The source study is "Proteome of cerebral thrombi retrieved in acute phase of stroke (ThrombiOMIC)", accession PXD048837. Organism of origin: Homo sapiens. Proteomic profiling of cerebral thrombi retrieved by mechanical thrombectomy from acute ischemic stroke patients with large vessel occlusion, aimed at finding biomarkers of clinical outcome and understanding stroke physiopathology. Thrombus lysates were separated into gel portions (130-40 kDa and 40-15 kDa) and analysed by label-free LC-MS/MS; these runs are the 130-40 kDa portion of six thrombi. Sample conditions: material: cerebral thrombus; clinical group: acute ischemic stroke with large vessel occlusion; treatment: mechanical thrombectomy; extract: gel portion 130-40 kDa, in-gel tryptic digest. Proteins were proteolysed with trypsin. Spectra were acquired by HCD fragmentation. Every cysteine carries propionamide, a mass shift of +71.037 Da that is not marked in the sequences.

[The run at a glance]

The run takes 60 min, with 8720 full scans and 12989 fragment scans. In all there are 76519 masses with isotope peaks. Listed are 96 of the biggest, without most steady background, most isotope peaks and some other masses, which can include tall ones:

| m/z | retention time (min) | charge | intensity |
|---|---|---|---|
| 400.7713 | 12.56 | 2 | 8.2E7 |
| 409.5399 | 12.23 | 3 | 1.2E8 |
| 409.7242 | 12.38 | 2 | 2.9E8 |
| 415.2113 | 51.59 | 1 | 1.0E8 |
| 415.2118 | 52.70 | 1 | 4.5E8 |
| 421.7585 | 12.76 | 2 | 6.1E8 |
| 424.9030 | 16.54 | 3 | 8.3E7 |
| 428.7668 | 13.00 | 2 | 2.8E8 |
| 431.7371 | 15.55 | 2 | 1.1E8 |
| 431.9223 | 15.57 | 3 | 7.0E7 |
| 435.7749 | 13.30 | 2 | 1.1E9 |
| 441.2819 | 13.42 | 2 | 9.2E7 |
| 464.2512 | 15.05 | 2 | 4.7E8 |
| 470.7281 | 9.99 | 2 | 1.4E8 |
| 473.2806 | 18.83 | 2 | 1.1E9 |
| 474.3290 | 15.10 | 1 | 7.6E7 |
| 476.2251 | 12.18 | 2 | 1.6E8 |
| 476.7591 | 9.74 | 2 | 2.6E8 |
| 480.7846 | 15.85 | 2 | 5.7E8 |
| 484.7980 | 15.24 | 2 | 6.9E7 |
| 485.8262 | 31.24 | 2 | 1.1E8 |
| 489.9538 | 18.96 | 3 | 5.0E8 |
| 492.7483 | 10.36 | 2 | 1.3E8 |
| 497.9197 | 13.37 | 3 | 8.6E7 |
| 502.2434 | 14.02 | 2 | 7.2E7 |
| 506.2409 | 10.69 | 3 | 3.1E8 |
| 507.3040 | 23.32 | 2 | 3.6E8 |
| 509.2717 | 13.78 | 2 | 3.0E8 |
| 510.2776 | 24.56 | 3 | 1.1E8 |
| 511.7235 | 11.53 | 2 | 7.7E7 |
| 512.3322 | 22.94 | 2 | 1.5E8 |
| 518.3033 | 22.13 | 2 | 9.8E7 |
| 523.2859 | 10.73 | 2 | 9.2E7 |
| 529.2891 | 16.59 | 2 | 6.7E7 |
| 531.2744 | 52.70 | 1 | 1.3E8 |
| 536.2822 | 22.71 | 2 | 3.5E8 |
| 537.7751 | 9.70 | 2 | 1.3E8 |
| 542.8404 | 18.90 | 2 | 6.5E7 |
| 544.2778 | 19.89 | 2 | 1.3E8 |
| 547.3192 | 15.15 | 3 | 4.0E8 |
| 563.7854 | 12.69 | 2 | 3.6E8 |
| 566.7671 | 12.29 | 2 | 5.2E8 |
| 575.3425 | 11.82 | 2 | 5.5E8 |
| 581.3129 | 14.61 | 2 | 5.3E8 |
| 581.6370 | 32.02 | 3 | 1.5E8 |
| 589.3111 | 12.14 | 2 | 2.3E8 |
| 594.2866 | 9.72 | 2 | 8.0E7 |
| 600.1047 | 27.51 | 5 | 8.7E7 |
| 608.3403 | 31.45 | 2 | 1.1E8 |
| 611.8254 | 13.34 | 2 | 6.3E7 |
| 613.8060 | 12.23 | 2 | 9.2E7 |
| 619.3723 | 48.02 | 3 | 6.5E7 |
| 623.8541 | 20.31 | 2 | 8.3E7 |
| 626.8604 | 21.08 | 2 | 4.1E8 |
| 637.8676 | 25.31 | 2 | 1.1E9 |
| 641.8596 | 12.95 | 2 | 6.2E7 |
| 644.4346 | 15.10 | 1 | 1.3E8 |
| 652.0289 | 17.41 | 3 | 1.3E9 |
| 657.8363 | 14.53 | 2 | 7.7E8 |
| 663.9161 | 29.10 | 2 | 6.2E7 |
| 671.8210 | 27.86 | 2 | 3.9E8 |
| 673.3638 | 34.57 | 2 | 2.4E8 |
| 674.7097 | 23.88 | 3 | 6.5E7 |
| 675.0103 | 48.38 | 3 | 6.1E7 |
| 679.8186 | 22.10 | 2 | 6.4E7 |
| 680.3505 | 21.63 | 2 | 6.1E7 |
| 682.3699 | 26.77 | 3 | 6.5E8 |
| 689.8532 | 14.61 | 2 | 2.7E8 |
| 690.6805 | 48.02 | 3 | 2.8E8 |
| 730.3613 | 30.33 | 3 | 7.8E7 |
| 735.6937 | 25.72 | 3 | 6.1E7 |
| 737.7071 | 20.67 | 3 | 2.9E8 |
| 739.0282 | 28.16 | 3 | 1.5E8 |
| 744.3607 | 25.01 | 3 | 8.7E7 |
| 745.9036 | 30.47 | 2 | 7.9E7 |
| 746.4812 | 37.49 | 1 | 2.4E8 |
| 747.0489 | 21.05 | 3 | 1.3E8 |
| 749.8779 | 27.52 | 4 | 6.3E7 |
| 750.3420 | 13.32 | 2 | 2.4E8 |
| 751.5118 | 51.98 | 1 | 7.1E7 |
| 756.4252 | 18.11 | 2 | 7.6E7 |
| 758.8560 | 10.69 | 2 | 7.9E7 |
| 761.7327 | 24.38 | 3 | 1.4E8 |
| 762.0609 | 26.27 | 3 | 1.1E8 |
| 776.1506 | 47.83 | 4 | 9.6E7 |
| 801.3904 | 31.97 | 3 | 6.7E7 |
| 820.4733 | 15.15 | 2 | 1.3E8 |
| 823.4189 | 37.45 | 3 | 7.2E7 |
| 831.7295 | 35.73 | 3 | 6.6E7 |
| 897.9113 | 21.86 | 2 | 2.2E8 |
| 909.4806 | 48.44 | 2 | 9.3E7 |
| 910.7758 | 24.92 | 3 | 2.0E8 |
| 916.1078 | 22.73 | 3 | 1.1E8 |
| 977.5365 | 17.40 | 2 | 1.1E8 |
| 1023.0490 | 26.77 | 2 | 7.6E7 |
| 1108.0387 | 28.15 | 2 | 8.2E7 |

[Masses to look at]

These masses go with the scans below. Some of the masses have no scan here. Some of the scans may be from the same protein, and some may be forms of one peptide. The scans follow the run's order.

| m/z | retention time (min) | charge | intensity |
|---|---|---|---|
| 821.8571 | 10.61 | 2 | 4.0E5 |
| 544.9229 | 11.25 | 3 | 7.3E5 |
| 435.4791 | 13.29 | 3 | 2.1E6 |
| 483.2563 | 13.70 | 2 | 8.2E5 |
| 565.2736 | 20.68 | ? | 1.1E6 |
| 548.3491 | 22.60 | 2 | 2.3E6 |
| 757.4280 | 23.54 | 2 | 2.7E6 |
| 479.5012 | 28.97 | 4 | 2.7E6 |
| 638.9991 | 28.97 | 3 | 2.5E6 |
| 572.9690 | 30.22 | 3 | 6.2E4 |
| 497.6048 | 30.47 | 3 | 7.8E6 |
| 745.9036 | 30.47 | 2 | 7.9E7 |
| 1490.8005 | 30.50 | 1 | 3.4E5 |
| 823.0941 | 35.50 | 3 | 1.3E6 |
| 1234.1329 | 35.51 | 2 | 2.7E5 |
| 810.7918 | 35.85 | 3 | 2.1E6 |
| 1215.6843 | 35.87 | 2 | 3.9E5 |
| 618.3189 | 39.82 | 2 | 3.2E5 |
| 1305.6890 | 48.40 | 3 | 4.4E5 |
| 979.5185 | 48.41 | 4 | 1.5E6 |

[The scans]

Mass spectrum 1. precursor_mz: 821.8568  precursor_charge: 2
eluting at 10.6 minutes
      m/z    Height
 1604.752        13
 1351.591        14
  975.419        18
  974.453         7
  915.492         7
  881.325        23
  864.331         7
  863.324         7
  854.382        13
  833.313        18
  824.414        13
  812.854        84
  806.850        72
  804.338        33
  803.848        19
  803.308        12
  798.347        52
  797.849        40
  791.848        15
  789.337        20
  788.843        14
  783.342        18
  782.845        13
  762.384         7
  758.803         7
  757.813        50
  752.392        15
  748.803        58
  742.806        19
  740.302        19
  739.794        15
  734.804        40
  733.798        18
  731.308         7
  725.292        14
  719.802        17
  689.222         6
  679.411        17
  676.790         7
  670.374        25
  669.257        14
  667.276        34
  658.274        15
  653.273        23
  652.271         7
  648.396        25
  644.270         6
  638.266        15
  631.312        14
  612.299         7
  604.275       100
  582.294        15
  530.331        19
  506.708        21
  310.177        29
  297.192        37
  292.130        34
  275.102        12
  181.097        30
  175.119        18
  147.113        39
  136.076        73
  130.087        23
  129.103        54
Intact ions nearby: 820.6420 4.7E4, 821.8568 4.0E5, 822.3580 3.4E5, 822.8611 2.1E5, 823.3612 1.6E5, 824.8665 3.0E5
Matched peaks: 147.113: y1 +K, 310.177: y2 +Y, 631.312: y5 +SSF, 1351.591: y12, 292.130: b2 +YQ, 762.384: b7, 506.708: b9^2+ +PD[Cation:Ca], 667.276: b12^2+ +SSF, 748.803: b13^2+ +Y, 129.103: y1-H2O, 130.087: y1-NH3, 863.324: y7-H2O, 275.102: b2-NH3, 658.274: b12-H2O^2+, 739.794: b13-H2O^2+, 740.302: b13-NH3^2+, 812.854: precursor-H2O^2+, 297.192: internal PAK, 136.076: imm(Y), 864.331: y7-H2O iso1
Matches: {"YQSSPAKPDSSFYK and a calcium ion in place of two protons (+37.947 Da), position not fixed by the fragments": "40%"}

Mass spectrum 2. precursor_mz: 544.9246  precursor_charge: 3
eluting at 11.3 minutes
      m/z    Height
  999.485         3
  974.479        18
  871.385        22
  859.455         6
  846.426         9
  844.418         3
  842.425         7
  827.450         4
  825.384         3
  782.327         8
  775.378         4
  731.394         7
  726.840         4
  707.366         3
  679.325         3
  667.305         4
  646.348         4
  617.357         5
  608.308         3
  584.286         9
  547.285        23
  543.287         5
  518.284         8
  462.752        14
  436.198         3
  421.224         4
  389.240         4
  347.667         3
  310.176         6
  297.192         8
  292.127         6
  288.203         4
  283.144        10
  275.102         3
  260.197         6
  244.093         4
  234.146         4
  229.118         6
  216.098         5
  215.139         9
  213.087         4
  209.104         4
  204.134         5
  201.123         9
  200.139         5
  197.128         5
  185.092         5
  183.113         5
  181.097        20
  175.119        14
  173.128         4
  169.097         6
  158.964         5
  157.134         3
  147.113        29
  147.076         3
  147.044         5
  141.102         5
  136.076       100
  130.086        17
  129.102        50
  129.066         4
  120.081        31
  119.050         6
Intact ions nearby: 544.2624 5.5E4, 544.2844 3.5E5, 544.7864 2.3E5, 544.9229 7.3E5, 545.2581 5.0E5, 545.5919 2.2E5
Matched peaks: 147.113: y1 +K, 310.176: y2 +Y, 871.385: y7, 436.198: y7^2+, 999.485: y8 +K, 584.286: y10^2+ +PA, 292.127: b2 +YQ, 129.102: y1-H2O, 130.086: y1-NH3, 147.076: y2-NH3^2+, 726.840: y13-NH3^2+, 275.102: b2-NH3, 297.192: internal PAK, 120.081: imm(F), 136.076: imm(Y)
Matches: {"YQSSPAKPDS[Formyl]SFYK": "20%", "YQSSPAKPDSS[Formyl]FYK": "20%"}
Too few site-determining ions to place the modification firmly.

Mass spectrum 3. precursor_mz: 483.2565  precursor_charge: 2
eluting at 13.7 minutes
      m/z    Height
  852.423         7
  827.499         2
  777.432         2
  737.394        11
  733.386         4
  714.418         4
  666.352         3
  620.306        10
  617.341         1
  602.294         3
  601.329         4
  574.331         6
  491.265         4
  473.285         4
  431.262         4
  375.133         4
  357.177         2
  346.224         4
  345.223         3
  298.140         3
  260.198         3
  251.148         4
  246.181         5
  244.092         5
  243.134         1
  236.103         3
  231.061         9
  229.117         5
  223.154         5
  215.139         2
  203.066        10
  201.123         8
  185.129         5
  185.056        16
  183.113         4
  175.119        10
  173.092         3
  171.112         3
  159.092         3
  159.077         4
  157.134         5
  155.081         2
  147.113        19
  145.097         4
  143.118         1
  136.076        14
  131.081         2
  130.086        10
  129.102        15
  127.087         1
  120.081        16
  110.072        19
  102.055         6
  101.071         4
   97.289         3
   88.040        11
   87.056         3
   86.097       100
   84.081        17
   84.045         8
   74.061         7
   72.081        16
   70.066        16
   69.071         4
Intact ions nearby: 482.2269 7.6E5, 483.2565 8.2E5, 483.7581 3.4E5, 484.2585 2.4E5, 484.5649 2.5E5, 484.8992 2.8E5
Matched peaks: 175.119: y1 +R, 345.223: y3 +LG, 473.285: y4 +Q, 574.331: y5 +T, 737.394: y6 +Y, 852.423: y7 +D, 229.117: b2 +ID, 201.123: a2, 74.061: imm(T), 84.045: imm(Q-NH3), 86.097: imm(L/I), 88.040: imm(D), 101.071: imm(Q), 136.076: imm(Y)
Matches: {"IDYTQLGR": "90%"}

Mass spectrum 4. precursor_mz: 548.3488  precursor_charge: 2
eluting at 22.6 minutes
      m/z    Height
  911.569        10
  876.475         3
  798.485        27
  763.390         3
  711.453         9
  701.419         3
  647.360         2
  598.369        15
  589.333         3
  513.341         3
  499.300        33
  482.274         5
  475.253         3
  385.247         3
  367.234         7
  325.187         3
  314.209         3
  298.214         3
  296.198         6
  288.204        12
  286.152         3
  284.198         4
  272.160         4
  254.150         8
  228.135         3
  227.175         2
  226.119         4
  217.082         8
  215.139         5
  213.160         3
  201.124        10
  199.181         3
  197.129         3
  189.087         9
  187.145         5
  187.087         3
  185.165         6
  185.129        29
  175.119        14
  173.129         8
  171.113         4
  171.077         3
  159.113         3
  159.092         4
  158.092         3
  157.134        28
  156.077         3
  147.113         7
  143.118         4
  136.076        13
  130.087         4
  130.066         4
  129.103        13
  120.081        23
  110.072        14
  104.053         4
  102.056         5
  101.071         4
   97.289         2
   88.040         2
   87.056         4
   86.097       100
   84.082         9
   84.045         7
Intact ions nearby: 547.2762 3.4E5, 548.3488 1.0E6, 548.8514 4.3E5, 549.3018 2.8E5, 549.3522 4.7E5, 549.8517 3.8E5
Matched peaks: 175.119: y1 +R, 499.300: y4 +PVQ, 598.369: y5 +V, 711.453: y6 +L, 798.485: y7 +S, 911.569: y8 +L, 185.129: b2 +AL, 298.214: b3 +L, 385.247: b4 +S, 158.092: y1-NH3, 286.152: y2-NH3, 482.274: y4-NH3, 367.234: b4-H2O, 157.134: a2, 173.129: internal LS-CO, 185.165: internal LV-CO, 197.129: internal VP, 199.181: internal LL-CO, 201.124: internal LS, 213.160: internal LV, 227.175: internal LL, 228.135: internal VQ, 296.198: internal VPV, 314.209: internal LLS, 325.187: internal PVQ, 84.045: imm(Q-NH3), 86.097: imm(L/I), 101.071: imm(Q)
Matches: {"ALLSLVPVQR": "99%"}

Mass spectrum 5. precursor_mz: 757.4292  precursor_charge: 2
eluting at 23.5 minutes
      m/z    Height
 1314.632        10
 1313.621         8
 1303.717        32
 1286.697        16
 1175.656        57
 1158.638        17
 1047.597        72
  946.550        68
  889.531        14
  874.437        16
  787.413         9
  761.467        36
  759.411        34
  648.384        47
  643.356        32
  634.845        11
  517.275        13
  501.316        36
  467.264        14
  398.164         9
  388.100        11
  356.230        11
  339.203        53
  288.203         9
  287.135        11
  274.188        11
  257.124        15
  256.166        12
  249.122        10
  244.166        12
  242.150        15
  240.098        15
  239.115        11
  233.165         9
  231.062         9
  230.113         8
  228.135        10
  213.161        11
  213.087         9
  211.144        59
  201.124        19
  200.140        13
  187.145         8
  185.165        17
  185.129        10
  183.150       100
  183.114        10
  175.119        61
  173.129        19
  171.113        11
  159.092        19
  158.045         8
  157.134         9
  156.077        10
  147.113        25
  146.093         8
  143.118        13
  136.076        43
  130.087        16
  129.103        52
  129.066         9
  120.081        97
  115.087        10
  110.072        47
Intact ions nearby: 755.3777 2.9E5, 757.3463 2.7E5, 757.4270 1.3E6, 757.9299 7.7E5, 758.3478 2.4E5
Matched peaks: 175.119: y1 +R, 274.188: y2 +V, 501.316: y5 +GGL, 648.384: y6 +F, 761.467: y7 +L, 889.531: y8 +Q, 946.550: y9 +G, 1047.597: y10 +T, 1175.656: y11 +Q, 1303.717: y12 +Q, 211.144: b2 +PL, 339.203: b3 +Q, 467.264: b4 +Q, 1158.638: y11-NH3, 1286.697: y12-NH3, 643.356: y12-H2O^2+, 183.150: a2, 143.118: internal GL-CO, 171.113: internal GL, 185.165: internal LV-CO, 213.161: internal LV, 228.135: internal GGL, 230.113: internal QT, 242.150: internal LQ, 257.124: internal QQ, 287.135: internal QTG, 120.081: imm(F)
Matches: {"PLQQTGQLFGGLVR": "99%"}

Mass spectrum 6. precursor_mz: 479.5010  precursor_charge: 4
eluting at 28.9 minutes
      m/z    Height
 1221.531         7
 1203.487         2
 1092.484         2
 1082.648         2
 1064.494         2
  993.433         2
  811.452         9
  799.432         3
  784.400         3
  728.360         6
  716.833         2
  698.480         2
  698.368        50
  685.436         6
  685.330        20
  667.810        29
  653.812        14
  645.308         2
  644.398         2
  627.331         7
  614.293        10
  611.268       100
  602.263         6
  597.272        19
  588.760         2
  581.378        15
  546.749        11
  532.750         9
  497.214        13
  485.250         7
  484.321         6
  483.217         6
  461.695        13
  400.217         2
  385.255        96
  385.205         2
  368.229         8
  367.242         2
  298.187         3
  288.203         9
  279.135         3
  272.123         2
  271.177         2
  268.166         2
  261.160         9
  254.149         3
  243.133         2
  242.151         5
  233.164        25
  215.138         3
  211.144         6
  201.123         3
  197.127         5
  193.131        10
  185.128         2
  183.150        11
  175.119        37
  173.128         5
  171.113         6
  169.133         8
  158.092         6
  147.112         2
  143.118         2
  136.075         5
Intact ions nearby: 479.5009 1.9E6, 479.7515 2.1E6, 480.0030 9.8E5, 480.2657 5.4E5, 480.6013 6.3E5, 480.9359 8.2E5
Matched peaks: 175.119: y1 +R, 288.203: y2 +I, 385.255: y3 +P, 193.131: y3^2+, 484.321: y4 +V, 581.378: y5 +P, 242.151: b2 +LQ, 1092.484: b10, 1221.531: b11 +E, 158.092: y1-NH3, 271.177: y2-NH3, 368.229: y3-NH3, 1064.494: a10, 272.123: internal AAE, 385.205: internal AAEL
Matches: {"LQEAAELEAVELPVPIR, carrying a calcium ion in place of two protons (+37.947 Da) at an undetermined site": "90%"}

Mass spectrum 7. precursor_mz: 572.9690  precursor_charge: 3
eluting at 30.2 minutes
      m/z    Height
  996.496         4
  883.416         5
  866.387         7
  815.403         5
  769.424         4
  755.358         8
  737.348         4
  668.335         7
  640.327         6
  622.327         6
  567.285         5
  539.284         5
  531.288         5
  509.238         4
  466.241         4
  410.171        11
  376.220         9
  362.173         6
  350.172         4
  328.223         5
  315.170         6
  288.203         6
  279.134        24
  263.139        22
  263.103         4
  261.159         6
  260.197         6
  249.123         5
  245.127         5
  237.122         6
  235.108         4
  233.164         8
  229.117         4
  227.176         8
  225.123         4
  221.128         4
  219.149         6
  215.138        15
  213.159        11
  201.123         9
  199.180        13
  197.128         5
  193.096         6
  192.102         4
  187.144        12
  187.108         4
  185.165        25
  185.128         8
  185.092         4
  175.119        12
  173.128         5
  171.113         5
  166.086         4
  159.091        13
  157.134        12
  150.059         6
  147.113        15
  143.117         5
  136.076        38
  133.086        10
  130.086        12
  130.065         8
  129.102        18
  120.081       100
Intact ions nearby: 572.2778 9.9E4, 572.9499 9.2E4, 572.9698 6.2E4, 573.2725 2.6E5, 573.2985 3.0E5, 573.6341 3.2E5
Matched peaks: 147.113: y1 +K, 376.220: y3 +TQ, 539.284: y4 +Y, 640.327: y5 +T, 755.358: y6 +D, 883.416: y7 +Q, 996.496: y8 +I, 213.159: b2 +VL, 129.102: y1-H2O, 130.086: y1-NH3, 622.327: y5-H2O, 737.348: y6-H2O, 866.387: y7-NH3, 185.165: a2, 567.285: precursor-NH3^3+, 233.164: internal FI-CO, 235.108: internal DF-CO, 261.159: internal FI, 263.103: internal DF, 362.173: internal VDF, 410.171: internal DFF, 509.238: internal VDFF, 120.081: imm(F), 136.076: imm(Y)
Matches: {"VLVDFFIQDTYTQK": "99%"}

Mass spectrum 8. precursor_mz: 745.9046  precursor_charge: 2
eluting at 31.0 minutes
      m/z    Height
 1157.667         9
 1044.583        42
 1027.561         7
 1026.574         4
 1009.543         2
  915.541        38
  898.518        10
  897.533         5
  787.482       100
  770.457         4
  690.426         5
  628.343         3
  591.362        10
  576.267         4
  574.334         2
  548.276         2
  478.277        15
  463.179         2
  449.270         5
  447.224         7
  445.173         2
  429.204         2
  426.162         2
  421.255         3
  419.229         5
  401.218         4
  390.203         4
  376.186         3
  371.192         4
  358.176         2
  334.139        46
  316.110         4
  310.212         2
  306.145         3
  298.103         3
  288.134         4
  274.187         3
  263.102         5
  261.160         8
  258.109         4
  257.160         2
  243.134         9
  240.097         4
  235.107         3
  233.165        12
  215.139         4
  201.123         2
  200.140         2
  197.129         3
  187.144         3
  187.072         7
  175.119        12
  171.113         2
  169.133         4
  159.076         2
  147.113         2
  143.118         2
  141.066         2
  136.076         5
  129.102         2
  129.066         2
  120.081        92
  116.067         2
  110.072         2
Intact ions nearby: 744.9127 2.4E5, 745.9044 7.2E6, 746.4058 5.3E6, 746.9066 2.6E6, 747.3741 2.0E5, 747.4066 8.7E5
Matched peaks: 175.119: y1 +R, 274.187: y2 +V, 421.255: y3 +F, 478.277: y4 +G, 591.362: y5 +L, 690.426: y6 +V, 787.482: y7 +P, 915.541: y8 +Q, 1044.583: y9 +E, 1157.667: y10 +L, 187.072: b2 +AD, 334.139: b3 +F, 447.224: b4 +L, 576.267: b5 +E, 257.160: y2-NH3, 574.334: y5-NH3, 770.457: y7-NH3, 898.518: y8-NH3, 1026.574: y9-H2O, 1027.561: y9-NH3, 159.076: a2, 306.145: a3, 419.229: a4, 548.276: a5, 143.118: internal LG-CO, 169.133: internal PV-CO, 171.113: internal LG, 197.129: internal PV, 215.139: internal LE-CO, 233.165: internal FL-CO, 235.107: internal DF-CO, 240.097: internal EQ-H2O, 243.134: internal LE, 258.109: internal EQ, 261.160: internal FL, 263.102: internal DF, 310.212: internal PVL, 371.192: internal LEQ, 376.186: internal DFL, 390.203: internal FLE, 120.081: imm(F)
Matches: {"ADFLEQPVLGFVR": "99%"}

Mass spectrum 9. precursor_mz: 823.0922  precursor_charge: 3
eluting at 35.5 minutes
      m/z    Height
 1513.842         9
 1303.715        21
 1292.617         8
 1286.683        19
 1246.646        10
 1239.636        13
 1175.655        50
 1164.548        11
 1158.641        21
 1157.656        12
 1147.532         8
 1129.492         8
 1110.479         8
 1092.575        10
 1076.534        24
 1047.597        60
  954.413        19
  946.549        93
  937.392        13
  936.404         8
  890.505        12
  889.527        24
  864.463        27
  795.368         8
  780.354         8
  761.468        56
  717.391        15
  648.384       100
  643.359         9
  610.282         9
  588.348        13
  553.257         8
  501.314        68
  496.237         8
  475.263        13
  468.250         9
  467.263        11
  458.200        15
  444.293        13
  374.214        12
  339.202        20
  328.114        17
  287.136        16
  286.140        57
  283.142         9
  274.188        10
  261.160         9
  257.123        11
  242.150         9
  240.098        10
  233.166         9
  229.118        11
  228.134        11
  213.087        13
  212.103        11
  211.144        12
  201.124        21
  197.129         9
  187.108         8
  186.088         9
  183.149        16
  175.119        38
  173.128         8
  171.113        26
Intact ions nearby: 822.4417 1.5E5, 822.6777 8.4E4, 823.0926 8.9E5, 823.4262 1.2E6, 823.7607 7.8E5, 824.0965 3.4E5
Compared with scan 5, this peptide measures about 953.41 Da heavier. Shared peaks include that scan's y5, y6, y7, y8, y9, y10, y11 and y12. Shifted by that mass: scan 5's b2 to 1164.548 (b12 here), b3 to 1292.617 (b13 here).
Matched peaks: 175.119: y1 +R, 274.188: y2 +V, 444.293: y4 +GL, 501.314: y5 +G, 648.384: y6 +F, 761.468: y7 +L, 889.527: y8 +Q, 946.549: y9 +G, 1047.597: y10 +T, 1175.655: y11 +Q, 1303.715: y12 +Q, 1513.842: y14 +PL, 171.113: b2 +GL, 286.140: b3 +D, 954.413: b10, 1164.548: b12 +PL, 1292.617: b13 +Q, 1286.683: y12-NH3, 643.359: y12-H2O^2+, 496.237: b5-NH3, 553.257: b6-NH3, 610.282: b7-NH3, 936.404: b10-H2O, 937.392: b10-NH3, 1147.532: b12-NH3, 183.149: internal PL-CO, 186.088: internal GQ, 201.124: internal LD-CO, 211.144: internal PL, 212.103: internal GGP, 213.087: internal PD, 228.134: internal LN, 229.118: internal LD, 233.166: internal LF-CO, 242.150: internal LQ, 257.123: internal QQ, 261.160: internal LF, 287.136: internal QTG, 328.114: internal PDD, 339.202: internal PLQ, 467.263: internal PLQQ
Matches: {"GLDLNGGPDDPLQQTGQLFGGLVR": "99%"}

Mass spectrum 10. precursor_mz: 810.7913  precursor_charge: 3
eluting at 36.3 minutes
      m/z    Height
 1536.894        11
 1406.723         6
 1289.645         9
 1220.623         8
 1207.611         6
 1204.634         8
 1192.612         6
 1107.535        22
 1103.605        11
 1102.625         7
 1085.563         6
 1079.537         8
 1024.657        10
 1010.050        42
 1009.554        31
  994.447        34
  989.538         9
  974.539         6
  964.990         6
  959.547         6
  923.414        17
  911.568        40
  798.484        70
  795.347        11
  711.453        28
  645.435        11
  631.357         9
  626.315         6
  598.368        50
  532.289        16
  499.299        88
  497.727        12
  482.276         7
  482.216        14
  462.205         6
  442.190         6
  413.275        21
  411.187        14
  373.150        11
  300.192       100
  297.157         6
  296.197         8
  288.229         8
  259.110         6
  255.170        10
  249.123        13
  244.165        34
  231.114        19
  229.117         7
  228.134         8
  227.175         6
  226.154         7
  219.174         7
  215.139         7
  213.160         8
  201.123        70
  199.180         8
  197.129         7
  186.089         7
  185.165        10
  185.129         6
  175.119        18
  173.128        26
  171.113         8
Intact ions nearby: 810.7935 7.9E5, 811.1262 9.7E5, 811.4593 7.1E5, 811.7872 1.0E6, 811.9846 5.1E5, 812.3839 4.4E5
Compared with scan 4, this peptide measures about 1334.67 Da heavier. Recurring here: that scan's y1, y4, y5, y6, y7 and y8.
Matched peaks: 175.119: y1 +R, 499.299: y4 +PVQ, 598.368: y5 +V, 711.453: y6 +L, 798.484: y7 +S, 911.568: y8 +L, 1024.657: y9 +L, 1009.554: y19^2+, 201.123: b2 +SL, 300.192: b3 +V, 413.275: b4 +L, 1207.611: b12, 1406.723: b14 +QA, 482.276: y4-NH3, 173.128: a2, 185.129: internal AL, 185.165: internal LV-CO, 197.129: internal VP, 199.180: internal LL-CO, 213.160: internal LV, 227.175: internal LL, 228.134: internal VQ, 296.197: internal VPV, 411.187: internal PPTD, 442.190: internal PSEQ, 626.315: internal PSEQAL, 1010.050: y19^2+ iso1
Matches: {"SLVLPPTDAPSEQALLSLVPVQR": "99%"}

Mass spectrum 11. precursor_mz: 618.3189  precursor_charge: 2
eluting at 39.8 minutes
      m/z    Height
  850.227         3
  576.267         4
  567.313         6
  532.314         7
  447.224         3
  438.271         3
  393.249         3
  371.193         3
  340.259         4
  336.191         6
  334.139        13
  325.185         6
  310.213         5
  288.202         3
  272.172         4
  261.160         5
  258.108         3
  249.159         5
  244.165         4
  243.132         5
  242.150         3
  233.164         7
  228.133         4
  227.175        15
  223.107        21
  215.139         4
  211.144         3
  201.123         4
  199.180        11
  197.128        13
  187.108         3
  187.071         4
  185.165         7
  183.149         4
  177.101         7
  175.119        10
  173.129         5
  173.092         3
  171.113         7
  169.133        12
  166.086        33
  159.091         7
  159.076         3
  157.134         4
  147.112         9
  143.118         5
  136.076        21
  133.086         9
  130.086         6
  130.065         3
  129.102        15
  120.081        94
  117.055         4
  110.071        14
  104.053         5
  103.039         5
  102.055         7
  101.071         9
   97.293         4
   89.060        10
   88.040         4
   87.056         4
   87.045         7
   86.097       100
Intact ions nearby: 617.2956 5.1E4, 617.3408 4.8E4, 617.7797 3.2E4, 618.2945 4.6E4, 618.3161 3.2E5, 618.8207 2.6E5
Relative to scan 8, this peptide measures about 255.17 Da lighter. The peaks in common include scan 8's b2, b3, b4 and b5. Moved by the same mass: scan 8's y3 to 166.086 (y1 here), y4 to 223.107 (y2 here), y5 to 336.191 (y3 here), y7 to 532.314 (y5 here).
Matched peaks: 166.086: y1 +F, 223.107: y2 +G, 336.191: y3 +L, 532.314: y5 +PV, 187.071: b2 +AD, 334.139: b3 +F, 447.224: b4 +L, 576.267: b5 +E, 159.076: a2, 143.118: internal LG-CO, 169.133: internal PV-CO, 171.113: internal LG, 197.128: internal PV, 215.139: internal LE-CO, 233.164: internal FL-CO, 243.132: internal LE, 258.108: internal EQ, 261.160: internal FL, 310.213: internal PVL, 325.185: internal QPV, 371.193: internal LEQ, 438.271: internal QPVL, 86.097: imm(L/I), 88.040: imm(D), 101.071: imm(Q), 102.055: imm(E), 120.081: imm(F)
Matches: {"ADFLEQPVLGF": "99%"}

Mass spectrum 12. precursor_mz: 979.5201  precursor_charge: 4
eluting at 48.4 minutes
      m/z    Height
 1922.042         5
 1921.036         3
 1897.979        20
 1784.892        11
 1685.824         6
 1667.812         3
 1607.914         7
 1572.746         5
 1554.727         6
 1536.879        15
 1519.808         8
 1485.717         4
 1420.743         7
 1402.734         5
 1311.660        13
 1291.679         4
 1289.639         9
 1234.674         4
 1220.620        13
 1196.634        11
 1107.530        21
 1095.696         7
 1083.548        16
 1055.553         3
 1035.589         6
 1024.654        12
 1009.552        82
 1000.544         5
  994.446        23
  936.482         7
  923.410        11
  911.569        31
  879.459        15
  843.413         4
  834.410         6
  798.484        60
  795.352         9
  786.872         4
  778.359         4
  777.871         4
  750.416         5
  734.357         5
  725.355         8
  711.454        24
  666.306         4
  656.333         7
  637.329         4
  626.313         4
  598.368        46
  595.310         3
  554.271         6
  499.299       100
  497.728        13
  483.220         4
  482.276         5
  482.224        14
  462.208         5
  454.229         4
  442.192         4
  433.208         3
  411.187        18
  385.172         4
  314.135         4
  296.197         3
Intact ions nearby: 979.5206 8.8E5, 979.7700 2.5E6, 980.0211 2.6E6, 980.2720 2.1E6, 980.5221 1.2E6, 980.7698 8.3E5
Against scan 10, this peptide measures about 1484.70 Da heavier. Shared peaks include scan 10's y4, y5, y6, y7, y8, y9 and y19^2+. Shifted by that mass: that scan's b2 to 1685.824 (b15 here), b3 to 1784.892 (b16 here), b4 to 1897.979 (b17 here).
Matched peaks: 499.299: y4, 598.368: y5 +V, 711.454: y6 +L, 798.484: y7 +S, 911.569: y8 +L, 1024.654: y9 +L, 1095.696: y10 +A, 1536.879: y14, 1607.914: y15 +A, 1921.036: y18 +PTD, 1009.552: y19^2+ +P, 637.329: b6, 750.416: b7 +L, 879.459: b8 +E, 936.482: b9 +G, 1083.548: b10 +F, 1196.634: b11 +L, 1311.660: b12 +D, 656.333: b12^2+, 1485.717: b13 +C, 1572.746: b14 +S, 786.872: b14^2+, 1685.824: b15 +L, 843.413: b15^2+, 1784.892: b16 +V, 1897.979: b17 +L, 482.276: y4-NH3, 1000.544: y19-H2O^2+, 734.357: b13-H2O^2+, 1554.727: b14-H2O, 777.871: b14-H2O^2+, 1667.812: b15-H2O, 834.410: b15-H2O^2+, 1055.553: a10, 296.197: internal VPV, 314.135: internal PTD, 385.172: internal PTDA, 411.187: internal PPTD, 433.208: internal GFLD, 442.192: internal PSEQ, 482.224: internal PPTDA, 626.313: internal PSEQAL, 1922.042: y18 iso1
Matches: {"GELLHSLEGFLDCSLVLPPTDAPSEQALLSLVPVQR": "99%"}

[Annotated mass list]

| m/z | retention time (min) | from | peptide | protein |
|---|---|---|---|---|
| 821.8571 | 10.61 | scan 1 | YQSSPAKPDSSFYK with a calcium ion in place of two protons (+37.947 Da) (unlocalised) (only a guess) | SLC4A1, if the peptide is right |
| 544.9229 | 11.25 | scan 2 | YQSSPAKPDS[Formyl]SFYK (only a guess) | SLC4A1, if the peptide is right |
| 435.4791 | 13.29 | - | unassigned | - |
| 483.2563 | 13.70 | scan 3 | IDYTQLGR | SLC4A1 |
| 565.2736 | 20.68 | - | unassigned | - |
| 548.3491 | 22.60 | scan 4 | ALLSLVPVQR | SLC4A1 |
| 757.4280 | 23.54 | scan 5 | PLQQTGQLFGGLVR | SLC4A1 |
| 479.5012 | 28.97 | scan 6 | LQEAAELEAVELPVPIR and a calcium ion in place of two protons (+37.947 Da), position not fixed by the fragments | SLC4A1 |
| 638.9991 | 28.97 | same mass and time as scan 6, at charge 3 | LQEAAELEAVELPVPIR with a calcium ion in place of two protons (+37.947 Da); the site is not settled | SLC4A1 |
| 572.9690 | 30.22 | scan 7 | VLVDFFIQDTYTQK | SLC4A1 |
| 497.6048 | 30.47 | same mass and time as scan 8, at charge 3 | ADFLEQPVLGFVR | SLC4A1 |
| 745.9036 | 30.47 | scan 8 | ADFLEQPVLGFVR | SLC4A1 |
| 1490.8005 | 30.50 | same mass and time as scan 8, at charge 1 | ADFLEQPVLGFVR | SLC4A1 |
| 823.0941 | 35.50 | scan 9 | GLDLNGGPDDPLQQTGQLFGGLVR | SLC4A1 |
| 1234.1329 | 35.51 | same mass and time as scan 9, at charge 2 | GLDLNGGPDDPLQQTGQLFGGLVR | SLC4A1 |
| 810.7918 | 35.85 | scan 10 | SLVLPPTDAPSEQALLSLVPVQR | SLC4A1 |
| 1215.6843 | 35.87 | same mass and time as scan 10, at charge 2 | SLVLPPTDAPSEQALLSLVPVQR | SLC4A1 |
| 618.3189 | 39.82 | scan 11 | ADFLEQPVLGF | SLC4A1 |
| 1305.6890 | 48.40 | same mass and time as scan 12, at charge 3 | GELLHSLEGFLDCSLVLPPTDAPSEQALLSLVPVQR | SLC4A1 |
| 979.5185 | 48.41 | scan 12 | GELLHSLEGFLDCSLVLPPTDAPSEQALLSLVPVQR | SLC4A1 |

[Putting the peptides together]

- Scans 3, 4, 5, 6, 7, 8, 9, 10, 11 and 12: 10 peptides of Band 3 anion transport protein (SLC4A1, P02730). These scans cover residues 234-263, 276-283, 305-340, 361-384 and 618-631 of its 911 residues. Scans 1 and 2 may belong here too.